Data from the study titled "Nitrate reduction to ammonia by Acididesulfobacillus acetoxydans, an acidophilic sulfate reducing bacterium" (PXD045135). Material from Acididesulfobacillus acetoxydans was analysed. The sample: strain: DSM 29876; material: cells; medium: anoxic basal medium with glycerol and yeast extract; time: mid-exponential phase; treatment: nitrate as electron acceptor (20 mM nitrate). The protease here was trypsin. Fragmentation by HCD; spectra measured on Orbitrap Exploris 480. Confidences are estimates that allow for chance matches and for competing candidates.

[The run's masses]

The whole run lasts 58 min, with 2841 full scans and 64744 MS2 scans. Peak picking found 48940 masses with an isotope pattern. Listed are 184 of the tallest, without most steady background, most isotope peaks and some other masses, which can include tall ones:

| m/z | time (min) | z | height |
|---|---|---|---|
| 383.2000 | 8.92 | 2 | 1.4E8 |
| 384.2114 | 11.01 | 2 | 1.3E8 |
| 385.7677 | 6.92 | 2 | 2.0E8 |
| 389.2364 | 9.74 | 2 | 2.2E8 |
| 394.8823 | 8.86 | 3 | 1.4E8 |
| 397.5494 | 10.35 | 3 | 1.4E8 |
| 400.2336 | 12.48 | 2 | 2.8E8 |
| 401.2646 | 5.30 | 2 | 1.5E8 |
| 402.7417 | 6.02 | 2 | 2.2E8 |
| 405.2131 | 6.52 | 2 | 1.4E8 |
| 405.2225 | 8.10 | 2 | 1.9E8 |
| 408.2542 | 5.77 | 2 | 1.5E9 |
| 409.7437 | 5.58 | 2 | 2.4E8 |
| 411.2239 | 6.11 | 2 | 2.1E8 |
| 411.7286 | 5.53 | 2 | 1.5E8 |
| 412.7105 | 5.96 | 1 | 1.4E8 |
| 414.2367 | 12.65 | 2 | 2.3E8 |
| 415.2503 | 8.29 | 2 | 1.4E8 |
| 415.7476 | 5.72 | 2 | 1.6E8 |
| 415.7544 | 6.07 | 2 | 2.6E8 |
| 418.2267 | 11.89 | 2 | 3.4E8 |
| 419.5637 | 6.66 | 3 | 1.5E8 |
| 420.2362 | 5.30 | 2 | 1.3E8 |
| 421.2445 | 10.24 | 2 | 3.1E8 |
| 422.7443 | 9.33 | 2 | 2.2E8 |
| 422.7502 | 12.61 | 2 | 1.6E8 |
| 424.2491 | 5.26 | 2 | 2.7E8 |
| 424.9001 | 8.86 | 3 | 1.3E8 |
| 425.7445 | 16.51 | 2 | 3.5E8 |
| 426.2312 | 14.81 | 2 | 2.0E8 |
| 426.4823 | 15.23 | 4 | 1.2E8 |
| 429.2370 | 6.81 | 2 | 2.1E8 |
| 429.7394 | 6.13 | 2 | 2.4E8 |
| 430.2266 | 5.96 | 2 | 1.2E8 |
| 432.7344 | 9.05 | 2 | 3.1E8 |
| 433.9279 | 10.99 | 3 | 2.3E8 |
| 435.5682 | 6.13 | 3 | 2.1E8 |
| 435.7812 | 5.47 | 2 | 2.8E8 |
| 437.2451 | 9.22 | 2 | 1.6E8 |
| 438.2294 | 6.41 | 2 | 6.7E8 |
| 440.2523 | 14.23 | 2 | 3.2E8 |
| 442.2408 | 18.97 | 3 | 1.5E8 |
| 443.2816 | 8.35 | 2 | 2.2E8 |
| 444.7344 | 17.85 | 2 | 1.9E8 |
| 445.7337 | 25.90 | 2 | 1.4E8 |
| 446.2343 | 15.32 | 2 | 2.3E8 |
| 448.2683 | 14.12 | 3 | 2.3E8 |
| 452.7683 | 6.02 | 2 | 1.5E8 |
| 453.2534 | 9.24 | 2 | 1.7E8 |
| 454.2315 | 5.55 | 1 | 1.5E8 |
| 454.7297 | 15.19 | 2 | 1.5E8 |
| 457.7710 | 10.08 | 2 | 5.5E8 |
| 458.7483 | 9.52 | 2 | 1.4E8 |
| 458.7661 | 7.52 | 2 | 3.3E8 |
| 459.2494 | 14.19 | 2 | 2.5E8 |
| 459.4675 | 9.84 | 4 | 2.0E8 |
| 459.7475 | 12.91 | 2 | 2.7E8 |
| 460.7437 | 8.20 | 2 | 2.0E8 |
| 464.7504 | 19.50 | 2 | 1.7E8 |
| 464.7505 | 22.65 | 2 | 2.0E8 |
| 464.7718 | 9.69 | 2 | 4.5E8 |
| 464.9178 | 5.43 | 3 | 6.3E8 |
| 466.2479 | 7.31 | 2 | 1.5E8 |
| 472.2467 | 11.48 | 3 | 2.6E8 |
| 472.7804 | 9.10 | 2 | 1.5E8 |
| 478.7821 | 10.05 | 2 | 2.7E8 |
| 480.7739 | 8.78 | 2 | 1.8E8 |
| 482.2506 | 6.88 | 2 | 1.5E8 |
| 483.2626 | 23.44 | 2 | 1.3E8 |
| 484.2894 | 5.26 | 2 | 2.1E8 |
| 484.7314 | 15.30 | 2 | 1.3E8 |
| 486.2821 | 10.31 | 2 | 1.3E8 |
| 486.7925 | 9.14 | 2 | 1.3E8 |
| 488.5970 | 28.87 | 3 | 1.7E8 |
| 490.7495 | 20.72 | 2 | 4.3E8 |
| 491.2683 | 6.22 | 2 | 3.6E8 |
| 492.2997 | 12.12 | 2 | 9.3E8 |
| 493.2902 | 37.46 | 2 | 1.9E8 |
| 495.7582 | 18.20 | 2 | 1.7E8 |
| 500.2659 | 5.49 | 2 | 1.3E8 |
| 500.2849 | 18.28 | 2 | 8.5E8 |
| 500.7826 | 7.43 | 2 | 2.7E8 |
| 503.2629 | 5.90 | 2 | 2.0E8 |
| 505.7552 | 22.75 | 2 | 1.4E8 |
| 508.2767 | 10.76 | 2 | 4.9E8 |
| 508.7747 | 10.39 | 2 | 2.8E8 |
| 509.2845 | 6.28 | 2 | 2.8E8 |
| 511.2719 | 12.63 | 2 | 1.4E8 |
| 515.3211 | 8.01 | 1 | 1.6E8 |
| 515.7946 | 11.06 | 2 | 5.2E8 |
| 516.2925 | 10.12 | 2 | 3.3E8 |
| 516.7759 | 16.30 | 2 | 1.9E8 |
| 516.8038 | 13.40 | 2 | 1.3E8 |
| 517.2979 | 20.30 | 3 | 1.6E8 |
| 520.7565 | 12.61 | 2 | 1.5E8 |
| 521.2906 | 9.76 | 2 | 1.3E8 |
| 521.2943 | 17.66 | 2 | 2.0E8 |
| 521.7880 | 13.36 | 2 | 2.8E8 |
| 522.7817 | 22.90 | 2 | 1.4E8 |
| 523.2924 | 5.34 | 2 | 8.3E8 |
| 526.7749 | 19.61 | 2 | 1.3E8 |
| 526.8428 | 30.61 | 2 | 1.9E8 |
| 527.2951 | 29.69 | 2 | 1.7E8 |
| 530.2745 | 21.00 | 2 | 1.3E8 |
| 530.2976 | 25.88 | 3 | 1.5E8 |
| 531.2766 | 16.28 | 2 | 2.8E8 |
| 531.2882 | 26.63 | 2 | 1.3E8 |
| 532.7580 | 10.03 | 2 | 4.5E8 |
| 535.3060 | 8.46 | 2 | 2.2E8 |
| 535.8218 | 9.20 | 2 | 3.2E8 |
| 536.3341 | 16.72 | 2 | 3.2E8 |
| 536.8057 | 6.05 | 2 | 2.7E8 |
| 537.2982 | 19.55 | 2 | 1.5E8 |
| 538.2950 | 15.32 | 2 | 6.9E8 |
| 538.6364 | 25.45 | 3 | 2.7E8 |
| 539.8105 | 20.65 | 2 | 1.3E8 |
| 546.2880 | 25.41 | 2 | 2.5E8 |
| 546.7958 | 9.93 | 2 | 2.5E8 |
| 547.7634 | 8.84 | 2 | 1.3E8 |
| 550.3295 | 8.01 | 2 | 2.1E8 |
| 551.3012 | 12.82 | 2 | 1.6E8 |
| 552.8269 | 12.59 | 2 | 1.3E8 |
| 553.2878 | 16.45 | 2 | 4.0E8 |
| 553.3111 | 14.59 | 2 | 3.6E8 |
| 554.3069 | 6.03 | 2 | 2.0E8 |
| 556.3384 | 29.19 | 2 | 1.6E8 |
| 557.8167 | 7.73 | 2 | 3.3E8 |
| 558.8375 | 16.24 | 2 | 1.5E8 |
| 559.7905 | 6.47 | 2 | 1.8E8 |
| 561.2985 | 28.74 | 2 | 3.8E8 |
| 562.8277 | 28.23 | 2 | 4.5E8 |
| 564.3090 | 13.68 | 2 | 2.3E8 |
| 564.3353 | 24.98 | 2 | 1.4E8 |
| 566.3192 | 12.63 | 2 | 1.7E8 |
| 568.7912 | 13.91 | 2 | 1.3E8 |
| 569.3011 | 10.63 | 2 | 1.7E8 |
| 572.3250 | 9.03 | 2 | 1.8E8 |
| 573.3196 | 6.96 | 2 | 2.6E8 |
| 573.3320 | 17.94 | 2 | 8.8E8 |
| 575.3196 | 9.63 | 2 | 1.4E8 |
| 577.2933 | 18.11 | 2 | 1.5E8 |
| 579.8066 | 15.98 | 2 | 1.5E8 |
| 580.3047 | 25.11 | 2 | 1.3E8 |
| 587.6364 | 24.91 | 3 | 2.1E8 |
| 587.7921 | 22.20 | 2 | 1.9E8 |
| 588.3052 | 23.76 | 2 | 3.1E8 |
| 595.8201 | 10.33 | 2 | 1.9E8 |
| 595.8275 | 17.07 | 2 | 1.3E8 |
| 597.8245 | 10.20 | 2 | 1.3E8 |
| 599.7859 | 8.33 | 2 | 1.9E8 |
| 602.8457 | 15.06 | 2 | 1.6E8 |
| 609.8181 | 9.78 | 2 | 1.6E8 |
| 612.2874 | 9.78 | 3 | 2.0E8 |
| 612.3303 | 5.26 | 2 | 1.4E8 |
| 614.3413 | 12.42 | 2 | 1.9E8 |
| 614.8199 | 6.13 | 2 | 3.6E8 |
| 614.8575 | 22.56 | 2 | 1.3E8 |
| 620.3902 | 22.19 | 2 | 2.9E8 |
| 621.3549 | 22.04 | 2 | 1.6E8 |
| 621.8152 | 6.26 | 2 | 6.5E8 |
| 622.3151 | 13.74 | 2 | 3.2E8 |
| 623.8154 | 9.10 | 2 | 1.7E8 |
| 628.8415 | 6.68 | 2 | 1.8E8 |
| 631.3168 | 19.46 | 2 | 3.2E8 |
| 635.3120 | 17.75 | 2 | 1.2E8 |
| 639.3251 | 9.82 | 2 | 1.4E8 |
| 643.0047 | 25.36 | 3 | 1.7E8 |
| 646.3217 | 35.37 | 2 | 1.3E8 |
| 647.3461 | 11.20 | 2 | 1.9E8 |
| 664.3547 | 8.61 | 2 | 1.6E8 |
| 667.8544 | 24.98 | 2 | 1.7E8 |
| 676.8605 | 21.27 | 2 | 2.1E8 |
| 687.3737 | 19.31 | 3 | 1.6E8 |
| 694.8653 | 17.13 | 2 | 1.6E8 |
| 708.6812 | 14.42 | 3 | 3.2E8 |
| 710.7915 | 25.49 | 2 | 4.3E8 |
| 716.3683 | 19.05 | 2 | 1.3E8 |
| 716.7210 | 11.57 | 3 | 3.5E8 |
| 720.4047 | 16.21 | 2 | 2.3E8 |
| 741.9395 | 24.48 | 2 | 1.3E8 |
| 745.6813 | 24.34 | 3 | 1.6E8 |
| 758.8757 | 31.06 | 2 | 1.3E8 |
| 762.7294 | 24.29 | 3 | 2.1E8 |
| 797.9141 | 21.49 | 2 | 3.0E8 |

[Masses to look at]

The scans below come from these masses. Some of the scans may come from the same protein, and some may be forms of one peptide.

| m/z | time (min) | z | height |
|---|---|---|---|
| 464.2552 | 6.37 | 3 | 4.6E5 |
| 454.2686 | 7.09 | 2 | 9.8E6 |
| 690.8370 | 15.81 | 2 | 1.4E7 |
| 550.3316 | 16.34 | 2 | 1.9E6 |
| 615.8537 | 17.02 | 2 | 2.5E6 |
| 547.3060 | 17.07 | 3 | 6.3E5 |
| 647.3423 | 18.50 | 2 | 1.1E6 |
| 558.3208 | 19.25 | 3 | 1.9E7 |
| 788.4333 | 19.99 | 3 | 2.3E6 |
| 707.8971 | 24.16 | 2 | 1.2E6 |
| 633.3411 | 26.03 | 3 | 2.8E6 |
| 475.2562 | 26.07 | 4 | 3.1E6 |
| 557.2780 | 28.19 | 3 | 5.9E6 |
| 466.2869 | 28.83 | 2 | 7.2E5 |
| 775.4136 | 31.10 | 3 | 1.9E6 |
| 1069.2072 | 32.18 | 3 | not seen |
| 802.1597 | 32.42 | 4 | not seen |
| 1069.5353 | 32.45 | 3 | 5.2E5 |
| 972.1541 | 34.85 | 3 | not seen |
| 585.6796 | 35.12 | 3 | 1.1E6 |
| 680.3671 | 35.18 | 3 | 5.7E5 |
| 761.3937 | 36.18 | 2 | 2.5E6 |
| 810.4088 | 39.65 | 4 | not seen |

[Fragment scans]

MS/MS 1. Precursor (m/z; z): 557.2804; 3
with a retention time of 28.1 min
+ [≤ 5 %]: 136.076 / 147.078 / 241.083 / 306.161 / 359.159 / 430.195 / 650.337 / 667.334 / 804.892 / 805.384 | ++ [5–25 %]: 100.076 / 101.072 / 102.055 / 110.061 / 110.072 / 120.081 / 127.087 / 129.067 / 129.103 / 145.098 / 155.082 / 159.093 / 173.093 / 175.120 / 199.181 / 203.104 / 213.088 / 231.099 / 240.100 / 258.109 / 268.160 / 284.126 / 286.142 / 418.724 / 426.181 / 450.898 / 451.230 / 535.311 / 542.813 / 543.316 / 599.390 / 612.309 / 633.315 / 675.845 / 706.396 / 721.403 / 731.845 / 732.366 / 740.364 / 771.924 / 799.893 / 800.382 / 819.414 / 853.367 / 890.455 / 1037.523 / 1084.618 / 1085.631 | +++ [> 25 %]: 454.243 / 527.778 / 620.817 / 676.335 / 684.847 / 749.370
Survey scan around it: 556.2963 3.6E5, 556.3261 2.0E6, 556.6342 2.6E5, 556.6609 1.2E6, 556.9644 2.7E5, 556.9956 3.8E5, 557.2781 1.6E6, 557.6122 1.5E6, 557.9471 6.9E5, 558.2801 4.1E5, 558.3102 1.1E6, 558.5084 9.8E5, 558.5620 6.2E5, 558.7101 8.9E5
Peptide: ATEQWFASVDGFRR
Confidence: 99%
From: Isoleucine--tRNA ligase (ileS, A0A8S0W560)
Peak identities: 101.072 = immonium Q | 102.055 = immonium E | 120.081 = immonium F | 145.098 = a2 | 155.082 = b2-H2O | 159.093 = immonium W | 173.093 = b2 | 175.120 = y1 | 203.104 = TE-CO internal | 213.088 = TE-H2O internal | 231.099 = TE internal | 240.100 = EQ-H2O internal | 258.109 = EQ internal | 268.160 = y4++ | 284.126 = b3-H2O | 359.159 = TEQ internal | 418.724 = y7++ | 430.195 = b4 | 454.243 = y8++ | 527.778 = y9++ | 535.311 = y4 | 612.309 = y10-NH3++ | 620.817 = y10++ | 633.315 = y5-NH3 | 650.337 = y5 | 675.845 = y11-H2O++ | 676.335 = y11-NH3++ | 684.847 = y11++ | 740.364 = y12-H2O++ | 749.370 = y12++ | 799.893 = y13++ | 819.414 = y7-NH3 | 890.455 = y8-NH3 | 1037.523 = y9-NH3

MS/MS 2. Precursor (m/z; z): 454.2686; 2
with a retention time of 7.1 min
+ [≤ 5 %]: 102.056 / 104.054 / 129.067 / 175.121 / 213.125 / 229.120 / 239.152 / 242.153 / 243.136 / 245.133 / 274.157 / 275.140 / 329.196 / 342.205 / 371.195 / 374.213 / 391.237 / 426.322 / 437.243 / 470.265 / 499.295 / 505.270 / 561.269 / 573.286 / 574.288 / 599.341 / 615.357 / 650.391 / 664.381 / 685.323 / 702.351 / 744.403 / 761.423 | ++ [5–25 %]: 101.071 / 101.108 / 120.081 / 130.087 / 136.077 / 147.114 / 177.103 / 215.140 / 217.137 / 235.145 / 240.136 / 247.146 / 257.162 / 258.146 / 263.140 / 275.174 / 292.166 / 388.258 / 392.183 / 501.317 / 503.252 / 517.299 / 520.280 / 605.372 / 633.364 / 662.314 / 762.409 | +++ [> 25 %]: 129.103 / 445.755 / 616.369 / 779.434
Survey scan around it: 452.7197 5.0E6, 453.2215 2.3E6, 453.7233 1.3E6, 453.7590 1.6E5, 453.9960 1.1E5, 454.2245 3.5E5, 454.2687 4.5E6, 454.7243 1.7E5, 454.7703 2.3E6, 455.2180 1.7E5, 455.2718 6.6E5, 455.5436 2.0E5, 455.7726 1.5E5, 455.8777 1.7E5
Peptide: KYVEIQK
Confidence: 99%
From: Isoleucine--tRNA ligase (ileS, A0A8S0W560)
Peak identities: 101.071 = immonium Q | 101.108 = a1 | 102.056 = immonium E | 129.103 = y1-H2O | 130.087 = y1-NH3 | 136.077 = immonium Y | 147.114 = y1 | 215.140 = EI-CO internal | 229.120 = VE internal | 235.145 = YV-CO internal | 242.153 = IQ internal | 243.136 = EI internal | 257.162 = y2-H2O | 258.146 = y2-NH3 | 263.140 = YV internal | 274.157 = b2-H2O | 275.140 = b2-NH3 | 275.174 = y2 | 292.166 = b2 | 342.205 = VEI internal | 371.195 = EIQ internal | 374.213 = b3-NH3 | 388.258 = y3 | 391.237 = b3 | 392.183 = YVE internal | 445.755 = p-NH3++ | 470.265 = VEIQ internal | 499.295 = y4-H2O | 503.252 = b4-NH3 | 505.270 = YVEI internal | 517.299 = y4 | 520.280 = b4 | 599.341 = y5-NH3 | 605.372 = a5 | 615.357 = b5-H2O | 616.369 = y5 | 633.364 = b5 | 744.403 = b6-NH3 | 761.423 = b6 | 762.409 = y6-NH3 | 779.434 = y6

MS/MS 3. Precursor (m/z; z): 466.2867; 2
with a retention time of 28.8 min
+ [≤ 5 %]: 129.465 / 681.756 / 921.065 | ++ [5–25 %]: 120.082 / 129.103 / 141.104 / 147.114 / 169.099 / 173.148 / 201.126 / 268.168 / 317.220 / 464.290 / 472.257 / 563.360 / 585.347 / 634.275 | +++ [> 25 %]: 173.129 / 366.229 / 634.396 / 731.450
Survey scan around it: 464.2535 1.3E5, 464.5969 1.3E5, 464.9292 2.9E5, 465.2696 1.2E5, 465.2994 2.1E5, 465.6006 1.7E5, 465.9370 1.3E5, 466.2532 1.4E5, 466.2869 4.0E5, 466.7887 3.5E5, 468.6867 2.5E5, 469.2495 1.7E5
Peptide: SIPAVFGLK
Confidence: 99%
From: 4-hydroxybenzoate polyprenyltransferase (DEACI_2409, A0A8S0WYZ2)
Peak identities: 120.082 = immonium F | 129.103 = y1-H2O | 141.104 = PA-CO internal | 147.114 = y1 | 169.099 = PA internal | 173.129 = a2 | 201.126 = b2 | 268.168 = PAV internal | 317.220 = y3 | 366.229 = y7++ | 464.290 = y4 | 472.257 = PAVFG internal | 563.360 = y5 | 585.347 = PAVFGL internal | 634.396 = y6 | 731.450 = y7

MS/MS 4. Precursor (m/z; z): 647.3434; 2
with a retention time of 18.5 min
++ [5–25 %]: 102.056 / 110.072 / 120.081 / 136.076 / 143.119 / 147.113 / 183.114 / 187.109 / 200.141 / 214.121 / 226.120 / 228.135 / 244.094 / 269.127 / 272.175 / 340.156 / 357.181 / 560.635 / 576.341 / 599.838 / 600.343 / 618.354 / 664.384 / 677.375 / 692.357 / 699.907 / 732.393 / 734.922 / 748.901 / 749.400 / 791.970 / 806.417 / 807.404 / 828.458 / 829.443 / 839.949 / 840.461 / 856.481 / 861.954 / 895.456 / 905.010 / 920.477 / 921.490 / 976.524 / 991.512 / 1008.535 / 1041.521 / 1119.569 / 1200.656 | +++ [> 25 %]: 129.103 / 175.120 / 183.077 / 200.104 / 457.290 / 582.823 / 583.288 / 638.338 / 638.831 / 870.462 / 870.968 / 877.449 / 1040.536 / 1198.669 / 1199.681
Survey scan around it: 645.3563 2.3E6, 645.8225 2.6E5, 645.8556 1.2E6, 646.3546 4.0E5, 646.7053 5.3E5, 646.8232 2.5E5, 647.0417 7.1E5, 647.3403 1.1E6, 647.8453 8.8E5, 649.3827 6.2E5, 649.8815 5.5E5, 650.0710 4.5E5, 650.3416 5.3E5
Peptide: ERIYNMIAQR
Confidence: 99%
From: Isoleucine--tRNA ligase (ileS, A0A8S0W560)
Peak identities: 102.056 = a1 | 136.076 = immonium Y | 175.120 = y1 | 269.127 = b2-NH3 | 582.823 = y9++ | 618.354 = y5 | 638.338 = p-H2O++ | 638.831 = p-NH3++ | 732.393 = y6 | 895.456 = y7 | 920.477 = b7 | 991.512 = b8 | 1008.535 = y8 | 1119.569 = b9

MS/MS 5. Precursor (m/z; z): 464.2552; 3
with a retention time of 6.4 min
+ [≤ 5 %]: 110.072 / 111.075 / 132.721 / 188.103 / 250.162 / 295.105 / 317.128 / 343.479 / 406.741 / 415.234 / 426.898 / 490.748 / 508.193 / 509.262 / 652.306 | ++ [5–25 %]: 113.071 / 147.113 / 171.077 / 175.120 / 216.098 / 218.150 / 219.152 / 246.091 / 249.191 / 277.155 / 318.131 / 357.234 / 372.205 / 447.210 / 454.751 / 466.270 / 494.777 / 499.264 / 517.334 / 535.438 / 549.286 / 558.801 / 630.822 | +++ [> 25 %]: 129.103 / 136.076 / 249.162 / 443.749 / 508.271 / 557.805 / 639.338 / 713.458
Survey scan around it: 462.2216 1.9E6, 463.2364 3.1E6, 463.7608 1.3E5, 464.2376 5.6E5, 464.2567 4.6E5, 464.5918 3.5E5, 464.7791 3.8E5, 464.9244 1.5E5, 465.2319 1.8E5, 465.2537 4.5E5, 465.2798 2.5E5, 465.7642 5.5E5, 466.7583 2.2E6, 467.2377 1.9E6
Peptide: LYVEGKESPGRR
Confidence: 99%
From: Isoleucine--tRNA ligase (ileS, A0A8S0W560)
Peak identities: 136.076 = immonium Y | 175.120 = y1 | 249.162 = a2 | 277.155 = b2 | 372.205 = y10+++ | 415.234 = y7++ | 443.749 = y8++ | 499.264 = y9-H2O++ | 508.271 = y9++ | 549.286 = y10-NH3++ | 557.805 = y10++ | 630.822 = y11-NH3++ | 639.338 = y11++

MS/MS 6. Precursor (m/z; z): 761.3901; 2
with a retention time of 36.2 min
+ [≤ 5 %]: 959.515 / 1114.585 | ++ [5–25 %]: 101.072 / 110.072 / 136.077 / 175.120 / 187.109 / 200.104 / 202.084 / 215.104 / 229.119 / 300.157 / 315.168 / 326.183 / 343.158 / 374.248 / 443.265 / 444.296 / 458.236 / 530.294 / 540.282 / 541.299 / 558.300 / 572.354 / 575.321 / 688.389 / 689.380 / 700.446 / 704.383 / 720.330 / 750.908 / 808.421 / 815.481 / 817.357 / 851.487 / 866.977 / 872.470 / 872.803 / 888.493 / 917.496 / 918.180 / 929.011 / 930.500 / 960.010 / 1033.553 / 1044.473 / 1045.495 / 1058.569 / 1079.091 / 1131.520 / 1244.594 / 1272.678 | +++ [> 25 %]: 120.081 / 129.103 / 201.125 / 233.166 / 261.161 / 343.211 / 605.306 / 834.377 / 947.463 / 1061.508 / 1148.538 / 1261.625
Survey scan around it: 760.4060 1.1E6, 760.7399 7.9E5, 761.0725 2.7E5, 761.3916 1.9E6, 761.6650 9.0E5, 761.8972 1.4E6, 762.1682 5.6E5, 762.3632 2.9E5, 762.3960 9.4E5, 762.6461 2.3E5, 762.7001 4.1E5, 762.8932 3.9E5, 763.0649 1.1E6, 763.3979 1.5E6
Peptide: FLLSNLNDFDPAR
Confidence: 99%
From: Isoleucine--tRNA ligase (ileS, A0A8S0W560)
Peak identities: 120.081 = immonium F | 175.120 = y1 | 201.125 = LS internal | 202.084 = SN internal | 233.166 = a2 | 261.161 = b2 | 315.168 = LSN internal | 326.183 = y3-NH3 | 343.211 = y3 | 374.248 = b3 | 443.265 = b4-H2O | 458.236 = y4 | 558.300 = b5-NH3 | 575.321 = b5 | 605.306 = y5 | 720.330 = y6 | 817.357 = y7-NH3 | 834.377 = y7 | 947.463 = y8 | 1044.473 = y9-NH3 | 1061.508 = y9 | 1131.520 = y10-NH3 | 1148.538 = y10 | 1244.594 = y11-NH3 | 1261.625 = y11
Apparently also in the isolation window: DIAQLM[Oxidation]KAEGLIKDVETIQDDKQGVIR, charge 4, m/z 761.42; its peaks: 229.119 = b2 | 300.157 = b3 | 444.296 = y4 | 541.299 = b5 | 572.354 = y5 | 700.446 = y6 | 815.481 = y7 | 930.500 = y8 | 1058.569 = y9

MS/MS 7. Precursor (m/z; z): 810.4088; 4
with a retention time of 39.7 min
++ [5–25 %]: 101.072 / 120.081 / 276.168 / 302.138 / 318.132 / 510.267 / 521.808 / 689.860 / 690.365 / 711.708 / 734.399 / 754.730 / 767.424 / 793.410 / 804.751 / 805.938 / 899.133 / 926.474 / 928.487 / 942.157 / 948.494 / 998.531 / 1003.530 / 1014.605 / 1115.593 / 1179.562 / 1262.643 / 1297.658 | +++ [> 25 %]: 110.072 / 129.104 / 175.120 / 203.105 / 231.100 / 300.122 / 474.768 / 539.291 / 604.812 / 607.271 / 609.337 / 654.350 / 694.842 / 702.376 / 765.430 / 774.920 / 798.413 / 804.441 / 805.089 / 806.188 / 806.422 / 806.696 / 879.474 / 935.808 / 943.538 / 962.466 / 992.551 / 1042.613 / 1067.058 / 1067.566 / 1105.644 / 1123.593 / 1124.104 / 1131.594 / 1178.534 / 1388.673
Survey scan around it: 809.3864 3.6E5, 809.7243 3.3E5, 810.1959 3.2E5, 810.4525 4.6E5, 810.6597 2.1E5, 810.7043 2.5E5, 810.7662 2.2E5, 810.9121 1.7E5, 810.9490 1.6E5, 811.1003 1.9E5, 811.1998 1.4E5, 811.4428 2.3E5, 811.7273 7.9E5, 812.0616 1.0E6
Peptide: TESVQTAEMPVAVKEWLHEELAQRWDR
Confidence: 60%
From: Isoleucine--tRNA ligase (ileS, A0A8S0W560), if the peptide is right
Peak identities: 101.072 = immonium Q | 110.072 = immonium H | 175.120 = y1 | 203.105 = a2 | 231.100 = b2 | 300.122 = b3-H2O | 318.132 = b3 | 754.730 = y18+++ | 798.413 = y19+++ | 948.494 = y14++ | 1003.530 = y25+++ | 1131.594 = y18++
Apparently also in the isolation window: VLVRVDFNVPLSEGGQITDDTR, charge 3, m/z 810.77; its peaks: 276.168 = y2 | 607.271 = y5 | 943.538 = b8 | 962.466 = y9 | 1042.613 = b9 | 1178.534 = y11 | 1388.673 = y13

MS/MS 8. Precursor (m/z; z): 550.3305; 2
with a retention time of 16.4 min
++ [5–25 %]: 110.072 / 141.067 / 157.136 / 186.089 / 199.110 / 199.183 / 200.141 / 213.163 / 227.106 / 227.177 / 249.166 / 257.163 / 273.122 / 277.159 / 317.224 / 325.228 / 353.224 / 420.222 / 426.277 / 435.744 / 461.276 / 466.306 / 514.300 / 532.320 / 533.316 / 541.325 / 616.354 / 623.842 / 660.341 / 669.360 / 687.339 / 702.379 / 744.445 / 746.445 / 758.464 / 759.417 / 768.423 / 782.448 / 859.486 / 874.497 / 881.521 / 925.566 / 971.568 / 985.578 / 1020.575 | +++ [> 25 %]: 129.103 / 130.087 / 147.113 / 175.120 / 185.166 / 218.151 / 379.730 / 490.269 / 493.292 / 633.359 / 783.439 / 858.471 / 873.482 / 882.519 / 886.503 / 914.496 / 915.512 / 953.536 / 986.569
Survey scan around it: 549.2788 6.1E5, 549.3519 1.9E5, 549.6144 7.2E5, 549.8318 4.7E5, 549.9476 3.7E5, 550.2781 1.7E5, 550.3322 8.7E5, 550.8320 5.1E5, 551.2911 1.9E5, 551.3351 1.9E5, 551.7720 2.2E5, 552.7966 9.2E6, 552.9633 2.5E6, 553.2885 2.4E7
Peptide: ILDLRGDVAK
Confidence: 99%
From: Isoleucine--tRNA ligase (ileS, A0A8S0W560)
Peak identities: 129.103 = y1-H2O | 130.087 = y1-NH3 | 147.113 = y1 | 199.183 = a2 | 200.141 = y2-H2O | 218.151 = y2 | 227.177 = b2 | 317.224 = y3 | 379.730 = y7++ | 541.325 = p-H2O++ | 758.464 = y7 | 783.439 = b7 | 873.482 = y8 | 882.519 = b8 | 953.536 = b9 | 986.569 = y9

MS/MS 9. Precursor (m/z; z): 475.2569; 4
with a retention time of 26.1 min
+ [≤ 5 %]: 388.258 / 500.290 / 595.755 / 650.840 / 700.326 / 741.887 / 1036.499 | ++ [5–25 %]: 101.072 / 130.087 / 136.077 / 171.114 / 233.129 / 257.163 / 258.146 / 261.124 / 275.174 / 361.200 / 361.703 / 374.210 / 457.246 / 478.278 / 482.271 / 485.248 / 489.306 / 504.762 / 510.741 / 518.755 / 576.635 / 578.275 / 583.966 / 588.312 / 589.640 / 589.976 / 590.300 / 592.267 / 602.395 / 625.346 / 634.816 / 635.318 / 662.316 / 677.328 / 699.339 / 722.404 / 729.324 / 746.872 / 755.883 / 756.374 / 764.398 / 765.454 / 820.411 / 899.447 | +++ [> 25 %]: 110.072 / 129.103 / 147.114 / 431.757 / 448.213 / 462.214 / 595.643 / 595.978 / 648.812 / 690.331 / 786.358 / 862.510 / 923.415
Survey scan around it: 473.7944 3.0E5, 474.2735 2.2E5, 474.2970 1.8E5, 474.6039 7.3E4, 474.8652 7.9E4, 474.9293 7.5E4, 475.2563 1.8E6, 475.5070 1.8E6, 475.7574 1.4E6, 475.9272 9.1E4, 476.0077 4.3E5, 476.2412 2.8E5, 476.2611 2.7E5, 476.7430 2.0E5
Peptide: LGVRGDWDHPYLTLQK
Confidence: 99%
From: Isoleucine--tRNA ligase (ileS, A0A8S0W560)
Peak identities: 101.072 = immonium Q | 110.072 = immonium H | 129.103 = y1-H2O | 130.087 = y1-NH3 | 136.077 = immonium Y | 147.114 = y1 | 171.114 = b2 | 233.129 = PY-CO internal | 257.163 = y2-H2O | 258.146 = y2-NH3 | 261.124 = PY internal | 275.174 = y2 | 374.210 = PYL internal | 388.258 = y3 | 431.757 = y7++ | 489.306 = y4 | 500.290 = y8++ | 518.755 = b9++ | 576.635 = y14+++ | 595.643 = y15+++ | 595.978 = y15+++ isotope | 602.395 = y5 | 648.812 = b11++ | 650.840 = y10++ | 746.872 = b13-H2O++ | 755.883 = b13++ | 765.454 = y6 | 862.510 = y7 | 899.447 = b8 | 1036.499 = b9

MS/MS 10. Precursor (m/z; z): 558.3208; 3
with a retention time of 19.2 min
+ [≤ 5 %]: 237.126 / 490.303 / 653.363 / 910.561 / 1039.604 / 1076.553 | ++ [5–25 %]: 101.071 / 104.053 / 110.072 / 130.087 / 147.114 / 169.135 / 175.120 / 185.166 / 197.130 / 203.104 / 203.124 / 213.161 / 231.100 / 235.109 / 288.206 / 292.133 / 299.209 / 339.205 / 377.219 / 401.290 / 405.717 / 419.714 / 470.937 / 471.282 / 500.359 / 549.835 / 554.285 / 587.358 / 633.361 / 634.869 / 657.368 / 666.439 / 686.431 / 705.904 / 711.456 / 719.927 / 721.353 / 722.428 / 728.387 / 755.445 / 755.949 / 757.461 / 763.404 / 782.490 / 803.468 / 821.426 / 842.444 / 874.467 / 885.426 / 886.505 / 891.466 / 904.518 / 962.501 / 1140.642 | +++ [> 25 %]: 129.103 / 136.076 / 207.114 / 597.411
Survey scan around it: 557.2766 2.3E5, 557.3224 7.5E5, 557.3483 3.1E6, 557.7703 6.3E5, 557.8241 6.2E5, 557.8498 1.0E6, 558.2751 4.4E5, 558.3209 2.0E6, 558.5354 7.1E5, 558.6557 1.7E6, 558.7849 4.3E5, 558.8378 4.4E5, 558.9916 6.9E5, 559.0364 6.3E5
Peptide: YAGLKTEQANPVILR
Confidence: 99%
From: Isoleucine--tRNA ligase (ileS, A0A8S0W560)
Peak identities: 101.071 = immonium Q | 136.076 = immonium Y | 169.135 = PV-CO internal | 175.120 = y1 | 185.166 = VI-CO internal | 197.130 = PV internal | 203.104 = TE-CO internal | 207.114 = a2 | 213.161 = VI internal | 231.100 = TE internal | 235.109 = b2 | 288.206 = y2 | 292.133 = b3 | 299.209 = y5++ | 401.290 = y3 | 500.359 = y4 | 597.411 = y5 | 634.869 = y11++ | 711.456 = y6 | 719.927 = y13++ | 755.445 = y14++ | 755.949 = y14++ isotope | 763.404 = b7 | 782.490 = y7 | 891.466 = b8 | 910.561 = y8 | 962.501 = b9 | 1039.604 = y9 | 1076.553 = b10 | 1140.642 = y10

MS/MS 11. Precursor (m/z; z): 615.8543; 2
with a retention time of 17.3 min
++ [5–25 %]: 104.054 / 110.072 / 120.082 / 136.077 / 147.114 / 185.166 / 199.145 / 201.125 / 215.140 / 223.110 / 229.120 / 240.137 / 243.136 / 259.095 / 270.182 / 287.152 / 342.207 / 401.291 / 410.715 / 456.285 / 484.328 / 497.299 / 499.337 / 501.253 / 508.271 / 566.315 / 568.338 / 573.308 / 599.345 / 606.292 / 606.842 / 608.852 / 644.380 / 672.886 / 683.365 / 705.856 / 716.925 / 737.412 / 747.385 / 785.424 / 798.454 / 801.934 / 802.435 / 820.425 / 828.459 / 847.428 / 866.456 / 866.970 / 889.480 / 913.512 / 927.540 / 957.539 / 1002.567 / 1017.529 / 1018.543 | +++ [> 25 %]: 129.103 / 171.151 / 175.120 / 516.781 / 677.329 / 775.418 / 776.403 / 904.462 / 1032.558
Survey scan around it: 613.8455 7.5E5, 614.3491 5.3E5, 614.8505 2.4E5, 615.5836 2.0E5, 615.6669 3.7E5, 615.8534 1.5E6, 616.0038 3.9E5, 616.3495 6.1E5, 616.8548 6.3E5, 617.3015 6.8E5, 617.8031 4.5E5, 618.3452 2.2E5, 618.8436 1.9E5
Peptide: VVKEMGADILR
Confidence: 99%
From: Isoleucine--tRNA ligase (ileS, A0A8S0W560)
Peak identities: 104.054 = immonium M | 171.151 = a2 | 175.120 = y1 | 199.145 = b2 | 342.207 = DIL internal | 401.291 = y3 | 456.285 = b4 | 508.271 = y9-NH3++ | 516.781 = y9++ | 566.315 = y10++ | 606.842 = p-H2O++ | 644.380 = y6 | 775.418 = y7 | 904.462 = y8 | 1032.558 = y9
Apparently also in the isolation window: SLREDALKLHADHRGK, charge 3, m/z 616.01; its peaks: 147.114 = y1 | 201.125 = b2 | 497.299 = y4 | 683.365 = y6 | 785.424 = b7 | 820.425 = y7 | 913.512 = b8

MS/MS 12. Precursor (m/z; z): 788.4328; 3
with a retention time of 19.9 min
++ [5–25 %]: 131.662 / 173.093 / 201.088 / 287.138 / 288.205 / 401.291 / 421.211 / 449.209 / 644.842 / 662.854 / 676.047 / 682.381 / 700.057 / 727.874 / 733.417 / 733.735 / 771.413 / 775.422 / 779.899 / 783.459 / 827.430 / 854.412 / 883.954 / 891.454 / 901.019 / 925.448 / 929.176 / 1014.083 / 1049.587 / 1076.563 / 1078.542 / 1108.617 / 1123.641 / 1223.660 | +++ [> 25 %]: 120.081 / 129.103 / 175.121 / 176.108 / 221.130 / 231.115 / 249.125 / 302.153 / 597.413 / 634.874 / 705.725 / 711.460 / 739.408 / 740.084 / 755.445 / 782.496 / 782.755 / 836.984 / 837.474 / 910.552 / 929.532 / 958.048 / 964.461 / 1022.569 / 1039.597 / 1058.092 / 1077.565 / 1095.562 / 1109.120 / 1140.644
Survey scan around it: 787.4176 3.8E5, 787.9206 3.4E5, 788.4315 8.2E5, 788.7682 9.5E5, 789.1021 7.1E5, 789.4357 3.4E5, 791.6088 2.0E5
Relative to scan 10, this peptide measures about 690.34 Da heavier. Shared peaks include that scan's y5, y6, y7, y8, y9, y10, y11++ and y14++. Shifted by that mass: that scan's b2 to 925.448 (b9 here).
Peptide: FTAEGGKYAGLKTEQANPVILR
Confidence: 99%
From: Isoleucine--tRNA ligase (ileS, A0A8S0W560)
Peak identities: 120.081 = immonium F | 173.093 = TA internal | 175.121 = y1 | 201.088 = AE internal | 221.130 = a2 | 231.115 = b2-H2O | 249.125 = b2 | 288.205 = y2 | 302.153 = b3-H2O | 401.291 = y3 | 421.211 = a4 | 449.209 = b4 | 597.413 = y5 | 634.874 = y11++ | 662.854 = b13++ | 705.725 = y20+++ | 711.460 = y6 | 739.408 = y21+++ | 755.445 = y14++ | 782.496 = y7 | 782.755 = p-NH3+++ | 836.984 = y15++ | 854.412 = b8 | 883.954 = b17++ | 901.019 = y16++ | 910.552 = y8 | 925.448 = b9 | 929.532 = y17++ | 958.048 = y18++ | 964.461 = b10-H2O | 1022.569 = y19++ | 1039.597 = y9 | 1049.587 = y20-NH3++ | 1058.092 = y20++ | 1078.542 = b11-NH3 | 1095.562 = b11 | 1108.617 = y21++ | 1109.120 = y21++ isotope | 1140.644 = y10 | 1223.660 = b12

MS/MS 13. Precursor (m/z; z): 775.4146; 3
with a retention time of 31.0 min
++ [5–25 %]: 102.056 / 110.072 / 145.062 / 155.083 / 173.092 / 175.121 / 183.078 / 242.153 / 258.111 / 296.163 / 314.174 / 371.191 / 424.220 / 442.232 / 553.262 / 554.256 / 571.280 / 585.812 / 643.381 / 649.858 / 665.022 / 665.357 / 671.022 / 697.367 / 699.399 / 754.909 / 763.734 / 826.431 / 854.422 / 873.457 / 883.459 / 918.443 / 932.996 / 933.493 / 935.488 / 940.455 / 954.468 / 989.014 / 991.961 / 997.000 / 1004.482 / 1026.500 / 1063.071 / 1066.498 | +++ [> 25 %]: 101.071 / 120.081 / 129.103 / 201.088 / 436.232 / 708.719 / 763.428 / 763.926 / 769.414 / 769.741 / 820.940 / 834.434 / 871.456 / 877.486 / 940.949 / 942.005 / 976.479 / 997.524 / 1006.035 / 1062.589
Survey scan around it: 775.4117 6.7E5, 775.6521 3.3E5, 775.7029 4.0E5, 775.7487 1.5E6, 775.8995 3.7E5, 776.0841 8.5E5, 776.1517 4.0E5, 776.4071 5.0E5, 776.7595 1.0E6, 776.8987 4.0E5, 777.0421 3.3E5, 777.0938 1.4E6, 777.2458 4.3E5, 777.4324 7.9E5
Peptide: EALQEIDQVKWIPAWGRER
Confidence: 99%
From: Isoleucine--tRNA ligase (ileS, A0A8S0W560)
Peak identities: 101.071 = immonium Q | 102.056 = a1 | 173.092 = a2 | 175.121 = y1 | 183.078 = b2-H2O | 201.088 = b2 | 242.153 = LQ internal | 258.111 = QE internal | 296.163 = b3-H2O | 314.174 = b3 | 424.220 = b4-H2O | 436.232 = y7++ | 442.232 = b4 | 553.262 = b5-H2O | 554.256 = b5-NH3 | 571.280 = b5 | 585.812 = y9++ | 649.858 = y10++ | 671.022 = y16+++ | 699.399 = y11++ | 708.719 = y17+++ | 754.909 = y12-NH3++ | 763.428 = y12++ | 763.926 = y12++ isotope | 769.414 = p-H2O+++ | 769.741 = p-NH3+++ | 820.940 = y13++ | 854.422 = y7-NH3 | 871.456 = y7 | 877.486 = y14++ | 932.996 = b16++ | 933.493 = y15-NH3++ | 942.005 = y15++ | 997.524 = y16-NH3++ | 1006.035 = y16++ | 1026.500 = b9 | 1062.589 = y17++

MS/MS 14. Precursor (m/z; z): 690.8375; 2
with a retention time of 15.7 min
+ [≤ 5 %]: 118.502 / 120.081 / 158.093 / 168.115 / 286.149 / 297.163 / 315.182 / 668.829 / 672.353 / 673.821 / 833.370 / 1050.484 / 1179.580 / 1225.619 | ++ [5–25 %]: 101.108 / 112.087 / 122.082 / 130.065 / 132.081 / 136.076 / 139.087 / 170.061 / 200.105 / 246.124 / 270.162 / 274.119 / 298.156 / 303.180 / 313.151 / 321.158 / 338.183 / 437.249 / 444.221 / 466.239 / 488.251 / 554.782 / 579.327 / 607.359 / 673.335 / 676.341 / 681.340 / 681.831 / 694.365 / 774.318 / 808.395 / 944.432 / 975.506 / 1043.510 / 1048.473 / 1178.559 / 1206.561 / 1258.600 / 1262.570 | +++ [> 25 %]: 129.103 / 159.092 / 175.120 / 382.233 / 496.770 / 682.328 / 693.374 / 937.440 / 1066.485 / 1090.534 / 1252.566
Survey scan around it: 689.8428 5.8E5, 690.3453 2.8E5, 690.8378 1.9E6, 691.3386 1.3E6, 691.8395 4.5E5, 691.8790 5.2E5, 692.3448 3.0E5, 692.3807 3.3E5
Peptide: KWEEDNLYQR
Confidence: 99%
From: Isoleucine--tRNA ligase (ileS, A0A8S0W560)
Peak identities: 101.108 = a1 | 112.087 = immonium R-NH3 | 136.076 = immonium Y | 158.093 = y1-NH3 | 159.092 = immonium W | 175.120 = y1 | 286.149 = y2-NH3 | 298.156 = b2-NH3 | 303.180 = y2 | 315.182 = b2 | 444.221 = b3 | 466.239 = y3 | 579.327 = y4 | 676.341 = y5-NH3 | 681.831 = p-H2O++ | 682.328 = p-NH3++ | 693.374 = y5 | 808.395 = y6 | 937.440 = y7 | 1048.473 = y8-H2O | 1066.485 = y8 | 1178.559 = a9 | 1206.561 = b9 | 1252.566 = y9

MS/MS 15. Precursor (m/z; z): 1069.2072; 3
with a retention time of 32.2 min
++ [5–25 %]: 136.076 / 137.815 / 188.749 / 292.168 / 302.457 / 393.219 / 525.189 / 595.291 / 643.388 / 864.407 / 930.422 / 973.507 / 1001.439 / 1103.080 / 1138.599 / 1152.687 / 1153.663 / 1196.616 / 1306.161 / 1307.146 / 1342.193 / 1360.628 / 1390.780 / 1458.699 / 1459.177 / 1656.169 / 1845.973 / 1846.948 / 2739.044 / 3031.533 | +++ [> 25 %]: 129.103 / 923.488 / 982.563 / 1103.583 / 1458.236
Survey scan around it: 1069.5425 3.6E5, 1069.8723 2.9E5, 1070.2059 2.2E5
Peptide: YKTMAGYDAPYVPGWDTHGLPIEQQVIR
Confidence: 90%
From: Isoleucine--tRNA ligase (ileS, A0A8S0W560)
Peak identities: 136.076 = immonium Y | 292.168 = b2 | 393.219 = b3 | 595.291 = b5 | 643.388 = y5 | 923.488 = y16++ | 982.563 = y8 | 1001.439 = b9 | 1103.080 = y19++ | 1103.583 = y19++ isotope | 1138.599 = y20++ | 1152.687 = y10 | 1306.161 = y23++ | 1360.628 = b12 | 1390.780 = y12 | 1845.973 = y16

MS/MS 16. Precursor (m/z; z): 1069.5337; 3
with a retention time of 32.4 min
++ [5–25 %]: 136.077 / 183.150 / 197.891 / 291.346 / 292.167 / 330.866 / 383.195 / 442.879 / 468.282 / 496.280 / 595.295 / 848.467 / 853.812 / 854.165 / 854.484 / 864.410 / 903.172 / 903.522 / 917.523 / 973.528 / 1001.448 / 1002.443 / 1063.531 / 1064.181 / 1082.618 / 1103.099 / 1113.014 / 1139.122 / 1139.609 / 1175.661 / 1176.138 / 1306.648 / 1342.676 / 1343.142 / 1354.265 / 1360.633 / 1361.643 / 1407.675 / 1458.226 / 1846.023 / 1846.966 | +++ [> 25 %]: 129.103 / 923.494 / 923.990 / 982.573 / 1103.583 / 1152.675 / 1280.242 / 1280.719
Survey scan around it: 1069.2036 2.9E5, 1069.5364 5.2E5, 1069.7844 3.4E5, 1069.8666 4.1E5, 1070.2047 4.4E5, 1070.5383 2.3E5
Peptide: unknown

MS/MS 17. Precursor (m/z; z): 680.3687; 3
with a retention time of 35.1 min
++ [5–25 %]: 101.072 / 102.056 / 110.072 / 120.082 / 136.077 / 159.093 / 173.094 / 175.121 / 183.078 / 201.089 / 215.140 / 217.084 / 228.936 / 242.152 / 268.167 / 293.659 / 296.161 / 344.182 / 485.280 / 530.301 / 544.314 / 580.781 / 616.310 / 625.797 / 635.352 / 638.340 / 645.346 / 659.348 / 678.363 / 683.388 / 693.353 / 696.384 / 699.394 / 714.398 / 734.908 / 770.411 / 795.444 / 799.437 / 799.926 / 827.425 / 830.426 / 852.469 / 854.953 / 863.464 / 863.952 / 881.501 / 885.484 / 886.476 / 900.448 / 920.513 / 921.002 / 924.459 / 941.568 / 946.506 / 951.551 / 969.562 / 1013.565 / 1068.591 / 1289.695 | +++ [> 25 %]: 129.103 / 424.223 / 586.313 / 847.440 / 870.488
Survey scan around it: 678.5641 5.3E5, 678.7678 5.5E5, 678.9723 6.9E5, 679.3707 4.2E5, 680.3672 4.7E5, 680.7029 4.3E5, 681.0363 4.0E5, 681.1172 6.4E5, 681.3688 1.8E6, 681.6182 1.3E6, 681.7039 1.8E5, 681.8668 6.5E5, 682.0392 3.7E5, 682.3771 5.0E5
Relative to scan 13, the neutral mass is about 285.14 Da lighter. The peaks in common include scan 13's b2 and y1. Shifted by that mass, divided by the ion's charge: that scan's y7 to 586.313 (y5 here), y7++ to 293.659 (y5++ here), y13++ to 678.363 (y11++ here), y14++ to 734.908 (y12++ here), y15++ to 799.437 (y13++ here).
Peptide: EALQEIDQVKWIPAWGR
Confidence: 99%
From: Isoleucine--tRNA ligase (ileS, A0A8S0W560)
Peak identities: 101.072 = immonium Q | 102.056 = a1 | 159.093 = immonium W | 173.094 = a2 | 175.121 = y1 | 183.078 = b2-H2O | 201.089 = b2 | 293.659 = y5++ | 296.161 = b3-H2O | 424.223 = b4-H2O | 586.313 = y5 | 678.363 = y11++ | 699.394 = y6 | 734.908 = y12++ | 799.437 = y13++ | 854.953 = y14-NH3++ | 863.464 = y14++ | 885.484 = y7 | 924.459 = b16-NH3++ | 946.506 = y16-H2O++ | 1013.565 = y8
Apparently also in the isolation window: EIARPFVGVVNSYTELVPGHMHLR, charge 4, m/z 681.12; its peaks: 714.398 = b6 | 847.440 = y7 | 870.488 = b8 | 969.562 = b9

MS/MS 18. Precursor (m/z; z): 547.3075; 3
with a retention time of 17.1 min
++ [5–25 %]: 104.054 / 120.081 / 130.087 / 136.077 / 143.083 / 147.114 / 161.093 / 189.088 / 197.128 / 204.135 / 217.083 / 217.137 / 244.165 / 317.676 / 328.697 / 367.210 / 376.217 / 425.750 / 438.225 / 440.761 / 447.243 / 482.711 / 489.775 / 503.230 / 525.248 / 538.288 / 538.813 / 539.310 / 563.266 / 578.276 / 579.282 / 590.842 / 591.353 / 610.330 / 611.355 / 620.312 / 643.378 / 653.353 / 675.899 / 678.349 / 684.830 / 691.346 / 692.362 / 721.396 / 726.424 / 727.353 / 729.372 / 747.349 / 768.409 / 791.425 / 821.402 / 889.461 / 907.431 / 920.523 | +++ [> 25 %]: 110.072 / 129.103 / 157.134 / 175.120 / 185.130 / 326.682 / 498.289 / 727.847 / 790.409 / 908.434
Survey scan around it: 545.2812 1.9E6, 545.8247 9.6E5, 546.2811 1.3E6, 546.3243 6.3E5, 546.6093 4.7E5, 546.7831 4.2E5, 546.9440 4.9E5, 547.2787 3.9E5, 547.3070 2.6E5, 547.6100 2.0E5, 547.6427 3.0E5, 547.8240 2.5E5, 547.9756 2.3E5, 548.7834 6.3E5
Peptide: TSTAVYVKFPVKDGK
Confidence: 90%
From: Isoleucine--tRNA ligase (ileS, A0A8S0W560)
Peak identities: 120.081 = immonium F | 129.103 = y1-H2O | 130.087 = y1-NH3 | 136.077 = immonium Y | 147.114 = y1 | 161.093 = a2 | 189.088 = b2 | 204.135 = y2 | 590.842 = y10++ | 643.378 = y6 | 675.899 = y12++ | 726.424 = y13++

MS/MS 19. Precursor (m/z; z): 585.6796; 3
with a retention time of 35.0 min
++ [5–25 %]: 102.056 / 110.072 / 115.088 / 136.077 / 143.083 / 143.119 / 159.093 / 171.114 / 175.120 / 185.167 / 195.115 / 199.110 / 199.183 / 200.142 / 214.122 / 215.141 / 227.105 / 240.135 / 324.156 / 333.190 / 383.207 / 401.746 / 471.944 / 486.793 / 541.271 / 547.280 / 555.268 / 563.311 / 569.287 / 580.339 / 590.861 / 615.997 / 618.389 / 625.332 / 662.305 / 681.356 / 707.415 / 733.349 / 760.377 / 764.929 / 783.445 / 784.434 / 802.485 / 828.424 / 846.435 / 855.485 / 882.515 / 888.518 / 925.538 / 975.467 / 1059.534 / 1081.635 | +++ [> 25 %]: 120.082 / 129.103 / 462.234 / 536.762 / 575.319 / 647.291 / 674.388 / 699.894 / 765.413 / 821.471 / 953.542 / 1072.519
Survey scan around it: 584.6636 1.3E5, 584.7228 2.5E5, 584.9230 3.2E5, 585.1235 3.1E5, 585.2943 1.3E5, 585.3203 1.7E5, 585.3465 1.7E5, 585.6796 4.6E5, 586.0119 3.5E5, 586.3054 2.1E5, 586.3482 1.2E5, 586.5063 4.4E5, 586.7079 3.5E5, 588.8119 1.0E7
Compared with scan 8, the neutral mass is about 655.37 Da heavier. Shared peaks include that scan's b7, b8 and b9. Shifted by that mass, divided by the ion's charge: scan 8's y1 to 802.485 (y7 here), y7++ to 707.415 (y13++ here).
Peptide: ILDLRGDVAKVLESAR
Confidence: 99%
From: Isoleucine--tRNA ligase (ileS, A0A8S0W560)
Peak identities: 102.056 = immonium E | 175.120 = y1 | 199.183 = a2 | 333.190 = y3 | 401.746 = y7++ | 462.234 = y4 | 471.944 = y13+++ | 486.793 = y9++ | 575.319 = y5 | 590.861 = b11++ | 674.388 = y6 | 707.415 = y13++ | 764.929 = y14++ | 783.445 = b7 | 802.485 = y7 | 821.471 = y15++ | 882.515 = b8 | 953.542 = b9 | 1081.635 = b10

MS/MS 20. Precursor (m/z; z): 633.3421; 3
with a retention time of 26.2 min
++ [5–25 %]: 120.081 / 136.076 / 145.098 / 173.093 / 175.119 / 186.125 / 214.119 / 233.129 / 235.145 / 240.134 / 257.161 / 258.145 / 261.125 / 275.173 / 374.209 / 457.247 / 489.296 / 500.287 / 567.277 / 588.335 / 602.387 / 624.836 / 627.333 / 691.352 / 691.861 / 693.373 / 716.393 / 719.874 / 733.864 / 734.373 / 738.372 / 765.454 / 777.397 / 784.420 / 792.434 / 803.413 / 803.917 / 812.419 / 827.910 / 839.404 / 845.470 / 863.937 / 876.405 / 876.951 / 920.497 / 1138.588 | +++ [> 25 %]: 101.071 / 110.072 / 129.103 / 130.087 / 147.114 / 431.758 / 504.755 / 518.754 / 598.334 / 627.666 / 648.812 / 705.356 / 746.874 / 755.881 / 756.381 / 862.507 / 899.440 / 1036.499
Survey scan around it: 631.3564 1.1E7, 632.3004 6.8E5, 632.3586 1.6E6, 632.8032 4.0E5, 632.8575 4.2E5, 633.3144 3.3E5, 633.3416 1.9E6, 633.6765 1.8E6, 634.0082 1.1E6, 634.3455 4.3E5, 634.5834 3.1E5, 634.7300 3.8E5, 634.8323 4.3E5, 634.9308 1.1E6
Same neutral mass as scan 9, at another charge and at about the same time. Shared peaks include that scan's b13++, y1, y2, y5, y6, y7, y7++ and y8++.
Peptide: LGVRGDWDHPYLTLQK
Confidence: 99%
From: Isoleucine--tRNA ligase (ileS, A0A8S0W560)
Peak identities: 101.071 = immonium Q | 110.072 = immonium H | 129.103 = y1-H2O | 130.087 = y1-NH3 | 136.076 = immonium Y | 147.114 = y1 | 233.129 = PY-CO internal | 257.161 = y2-H2O | 258.145 = y2-NH3 | 261.125 = PY internal | 275.173 = y2 | 374.209 = PYL internal | 431.758 = y7++ | 500.287 = y8++ | 518.754 = b9++ | 567.277 = b10++ | 598.334 = b6 | 602.387 = y5 | 627.333 = p-H2O+++ | 627.666 = p-NH3+++ | 648.812 = b11++ | 705.356 = b12++ | 746.874 = b13-H2O++ | 755.881 = b13++ | 756.381 = b13++ isotope | 765.454 = y6 | 784.420 = b7 | 803.413 = b14-H2O++ | 803.917 = b14-H2O++ isotope | 812.419 = b14++ | 862.507 = y7 | 899.440 = b8 | 1036.499 = b9

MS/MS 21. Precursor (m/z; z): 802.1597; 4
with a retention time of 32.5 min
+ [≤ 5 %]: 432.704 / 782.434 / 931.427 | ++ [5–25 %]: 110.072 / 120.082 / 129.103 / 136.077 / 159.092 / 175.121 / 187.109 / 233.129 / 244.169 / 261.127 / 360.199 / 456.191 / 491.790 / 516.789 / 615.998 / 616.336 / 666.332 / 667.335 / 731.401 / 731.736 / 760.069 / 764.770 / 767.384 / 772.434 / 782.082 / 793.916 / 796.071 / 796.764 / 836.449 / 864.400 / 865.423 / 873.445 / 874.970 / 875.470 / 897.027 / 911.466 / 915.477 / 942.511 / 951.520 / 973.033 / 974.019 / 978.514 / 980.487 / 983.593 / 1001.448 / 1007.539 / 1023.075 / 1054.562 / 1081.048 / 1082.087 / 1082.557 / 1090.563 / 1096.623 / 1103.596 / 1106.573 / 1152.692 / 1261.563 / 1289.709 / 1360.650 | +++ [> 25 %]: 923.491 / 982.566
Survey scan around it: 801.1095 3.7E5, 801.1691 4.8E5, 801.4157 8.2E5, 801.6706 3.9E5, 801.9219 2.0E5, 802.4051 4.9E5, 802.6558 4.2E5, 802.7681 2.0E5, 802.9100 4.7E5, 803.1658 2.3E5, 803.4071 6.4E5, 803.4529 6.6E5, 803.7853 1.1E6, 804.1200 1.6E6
Same neutral mass as scan 15, in a different charge state and at about the same time. The peaks in common include that scan's b9, b12, y8, y10 and y16++.
Peptide: YKTMAGYDAPYVPGWDTHGLPIEQQVIR
Confidence: 90%
From: Isoleucine--tRNA ligase (ileS, A0A8S0W560)
Peak identities: 110.072 = immonium H | 136.077 = immonium Y | 159.092 = immonium W | 175.121 = y1 | 233.129 = PY-CO internal | 261.127 = PY internal | 456.191 = PGWD internal | 491.790 = y8++ | 615.998 = y16+++ | 616.336 = y16+++ isotope | 772.434 = y6 | 874.970 = y15++ | 875.470 = y15++ isotope | 923.491 = y16++ | 973.033 = y17++ | 982.566 = y8 | 1001.448 = b9 | 1054.562 = y18++ | 1152.692 = y10 | 1261.563 = b11 | 1360.650 = b12

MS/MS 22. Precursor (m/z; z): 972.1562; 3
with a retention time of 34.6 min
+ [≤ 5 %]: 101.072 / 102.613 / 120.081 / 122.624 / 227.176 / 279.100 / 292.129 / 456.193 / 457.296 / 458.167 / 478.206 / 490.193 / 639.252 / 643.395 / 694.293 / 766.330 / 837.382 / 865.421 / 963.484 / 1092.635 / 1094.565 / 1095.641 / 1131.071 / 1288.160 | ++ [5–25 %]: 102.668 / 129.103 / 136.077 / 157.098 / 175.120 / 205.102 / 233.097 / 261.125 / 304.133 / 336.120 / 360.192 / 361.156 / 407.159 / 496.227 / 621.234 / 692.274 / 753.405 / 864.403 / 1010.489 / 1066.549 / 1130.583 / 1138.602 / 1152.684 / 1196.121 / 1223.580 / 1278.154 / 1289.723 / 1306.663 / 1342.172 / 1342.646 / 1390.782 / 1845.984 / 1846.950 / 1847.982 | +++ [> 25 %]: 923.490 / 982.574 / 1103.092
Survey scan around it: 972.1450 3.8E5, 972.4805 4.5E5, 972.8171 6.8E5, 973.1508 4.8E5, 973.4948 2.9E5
Compared with scan 15, this peptide measures about 291.15 Da lighter. The peaks in common include that scan's y5, y8, y10, y12, y16, y16++, y19++ and y20++. Moved by the same mass: scan 15's b5 to 304.133 (b3 here).
Peptide: TMAGYDAPYVPGWDTHGLPIEQQVIR
Confidence: 99%
From: Isoleucine--tRNA ligase (ileS, A0A8S0W560)
Peak identities: 101.072 = immonium Q | 136.077 = immonium Y | 175.120 = y1 | 205.102 = a2 | 233.097 = b2 | 261.125 = PY internal | 279.100 = YD internal | 292.129 = AGY internal | 304.133 = b3 | 336.120 = GYD internal | 360.192 = PYV internal | 361.156 = b4 | 407.159 = AGYD internal | 456.193 = PGWD internal | 621.234 = b6-H2O | 639.252 = b6 | 643.395 = y5 | 692.274 = b7-H2O | 753.405 = y13++ | 923.490 = y16++ | 982.574 = y8 | 1094.565 = y19-NH3++ | 1095.641 = y9 | 1103.092 = y19++ | 1138.602 = y20++ | 1152.684 = y10 | 1196.121 = y21++ | 1289.723 = y11 | 1390.782 = y12 | 1845.984 = y16

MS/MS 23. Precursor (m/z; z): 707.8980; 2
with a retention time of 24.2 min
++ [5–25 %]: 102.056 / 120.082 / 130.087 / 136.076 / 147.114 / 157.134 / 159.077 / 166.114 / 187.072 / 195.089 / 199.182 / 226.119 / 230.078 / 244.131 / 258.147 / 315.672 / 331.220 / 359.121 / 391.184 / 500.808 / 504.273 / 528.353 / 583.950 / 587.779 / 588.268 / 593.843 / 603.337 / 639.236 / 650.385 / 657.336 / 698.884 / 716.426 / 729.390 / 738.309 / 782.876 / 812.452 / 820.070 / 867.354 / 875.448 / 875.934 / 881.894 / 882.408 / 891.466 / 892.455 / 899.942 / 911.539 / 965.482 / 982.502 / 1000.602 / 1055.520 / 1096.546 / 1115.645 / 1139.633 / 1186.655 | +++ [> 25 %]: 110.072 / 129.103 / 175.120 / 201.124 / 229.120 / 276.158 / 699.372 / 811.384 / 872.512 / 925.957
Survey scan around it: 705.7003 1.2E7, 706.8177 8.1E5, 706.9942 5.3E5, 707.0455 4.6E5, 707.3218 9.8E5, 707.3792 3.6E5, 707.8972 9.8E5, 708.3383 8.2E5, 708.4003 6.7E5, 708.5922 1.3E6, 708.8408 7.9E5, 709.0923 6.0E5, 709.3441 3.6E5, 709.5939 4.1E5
Peptide: DLADKGVLVLDEK
Confidence: 99%
From: Isoleucine--tRNA ligase (ileS, A0A8S0W560)
Peak identities: 102.056 = immonium E | 129.103 = y1-H2O | 130.087 = y1-NH3 | 147.114 = y1 | 201.124 = a2 | 229.120 = b2 | 258.147 = y2-H2O | 276.158 = y2 | 391.184 = y3 | 500.808 = y9++ | 504.273 = y4 | 593.843 = y11++ | 603.337 = y5 | 650.385 = y12++ | 698.884 = p-H2O++ | 699.372 = b7 | 716.426 = y6 | 812.452 = b8 | 872.512 = y8 | 911.539 = b9 | 1000.602 = y9 | 1115.645 = y10 | 1139.633 = b11 | 1186.655 = y11

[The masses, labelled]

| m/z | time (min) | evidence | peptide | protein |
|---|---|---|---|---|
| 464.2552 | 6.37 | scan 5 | LYVEGKESPGRR | ileS |
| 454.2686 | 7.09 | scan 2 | KYVEIQK | ileS |
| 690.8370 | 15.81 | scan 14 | KWEEDNLYQR | ileS |
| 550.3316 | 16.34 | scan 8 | ILDLRGDVAK | ileS |
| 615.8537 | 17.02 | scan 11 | VVKEMGADILR | ileS |
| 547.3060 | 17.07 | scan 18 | TSTAVYVKFPVKDGK | ileS |
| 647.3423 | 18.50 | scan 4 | ERIYNMIAQR | ileS |
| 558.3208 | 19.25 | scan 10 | YAGLKTEQANPVILR | ileS |
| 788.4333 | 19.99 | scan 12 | FTAEGGKYAGLKTEQANPVILR | ileS |
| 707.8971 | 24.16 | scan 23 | DLADKGVLVLDEK | ileS |
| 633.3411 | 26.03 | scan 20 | LGVRGDWDHPYLTLQK | ileS |
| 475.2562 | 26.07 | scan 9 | LGVRGDWDHPYLTLQK | ileS |
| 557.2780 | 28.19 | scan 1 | ATEQWFASVDGFRR | ileS |
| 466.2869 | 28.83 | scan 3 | SIPAVFGLK | 4-hydroxybenzoate polyprenyltransferase (A0A8S0WYZ2) |
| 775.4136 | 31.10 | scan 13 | EALQEIDQVKWIPAWGRER | ileS |
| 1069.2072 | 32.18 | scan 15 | YKTMAGYDAPYVPGWDTHGLPIEQQVIR | ileS |
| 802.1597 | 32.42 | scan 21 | YKTMAGYDAPYVPGWDTHGLPIEQQVIR | ileS |
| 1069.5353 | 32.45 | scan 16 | unassigned | - |
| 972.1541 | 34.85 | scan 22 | TMAGYDAPYVPGWDTHGLPIEQQVIR | ileS |
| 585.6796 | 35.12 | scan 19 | ILDLRGDVAKVLESAR | ileS |
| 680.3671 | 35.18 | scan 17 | EALQEIDQVKWIPAWGR | ileS |
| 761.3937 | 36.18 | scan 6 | FLLSNLNDFDPAR | ileS |
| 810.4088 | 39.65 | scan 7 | TESVQTAEMPVAVKEWLHEELAQRWDR (uncertain) | ileS, if the peptide is right |

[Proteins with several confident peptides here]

- Scans 1, 2, 4, 5, 6, 8, 9, 10, 11, 12, 13, 14, 15, 17, 18, 19, 20, 21, 22 and 23: 18 peptides of Isoleucine--tRNA ligase (ileS, A0A8S0W560). These scans cover residues 30-39, 80-107, 131-137, 143-158, 205-219, 354-388, 407-447, 608-618, 653-665, 727-738 and 803-818 of its 924 residues. Scan 7 may belong here too.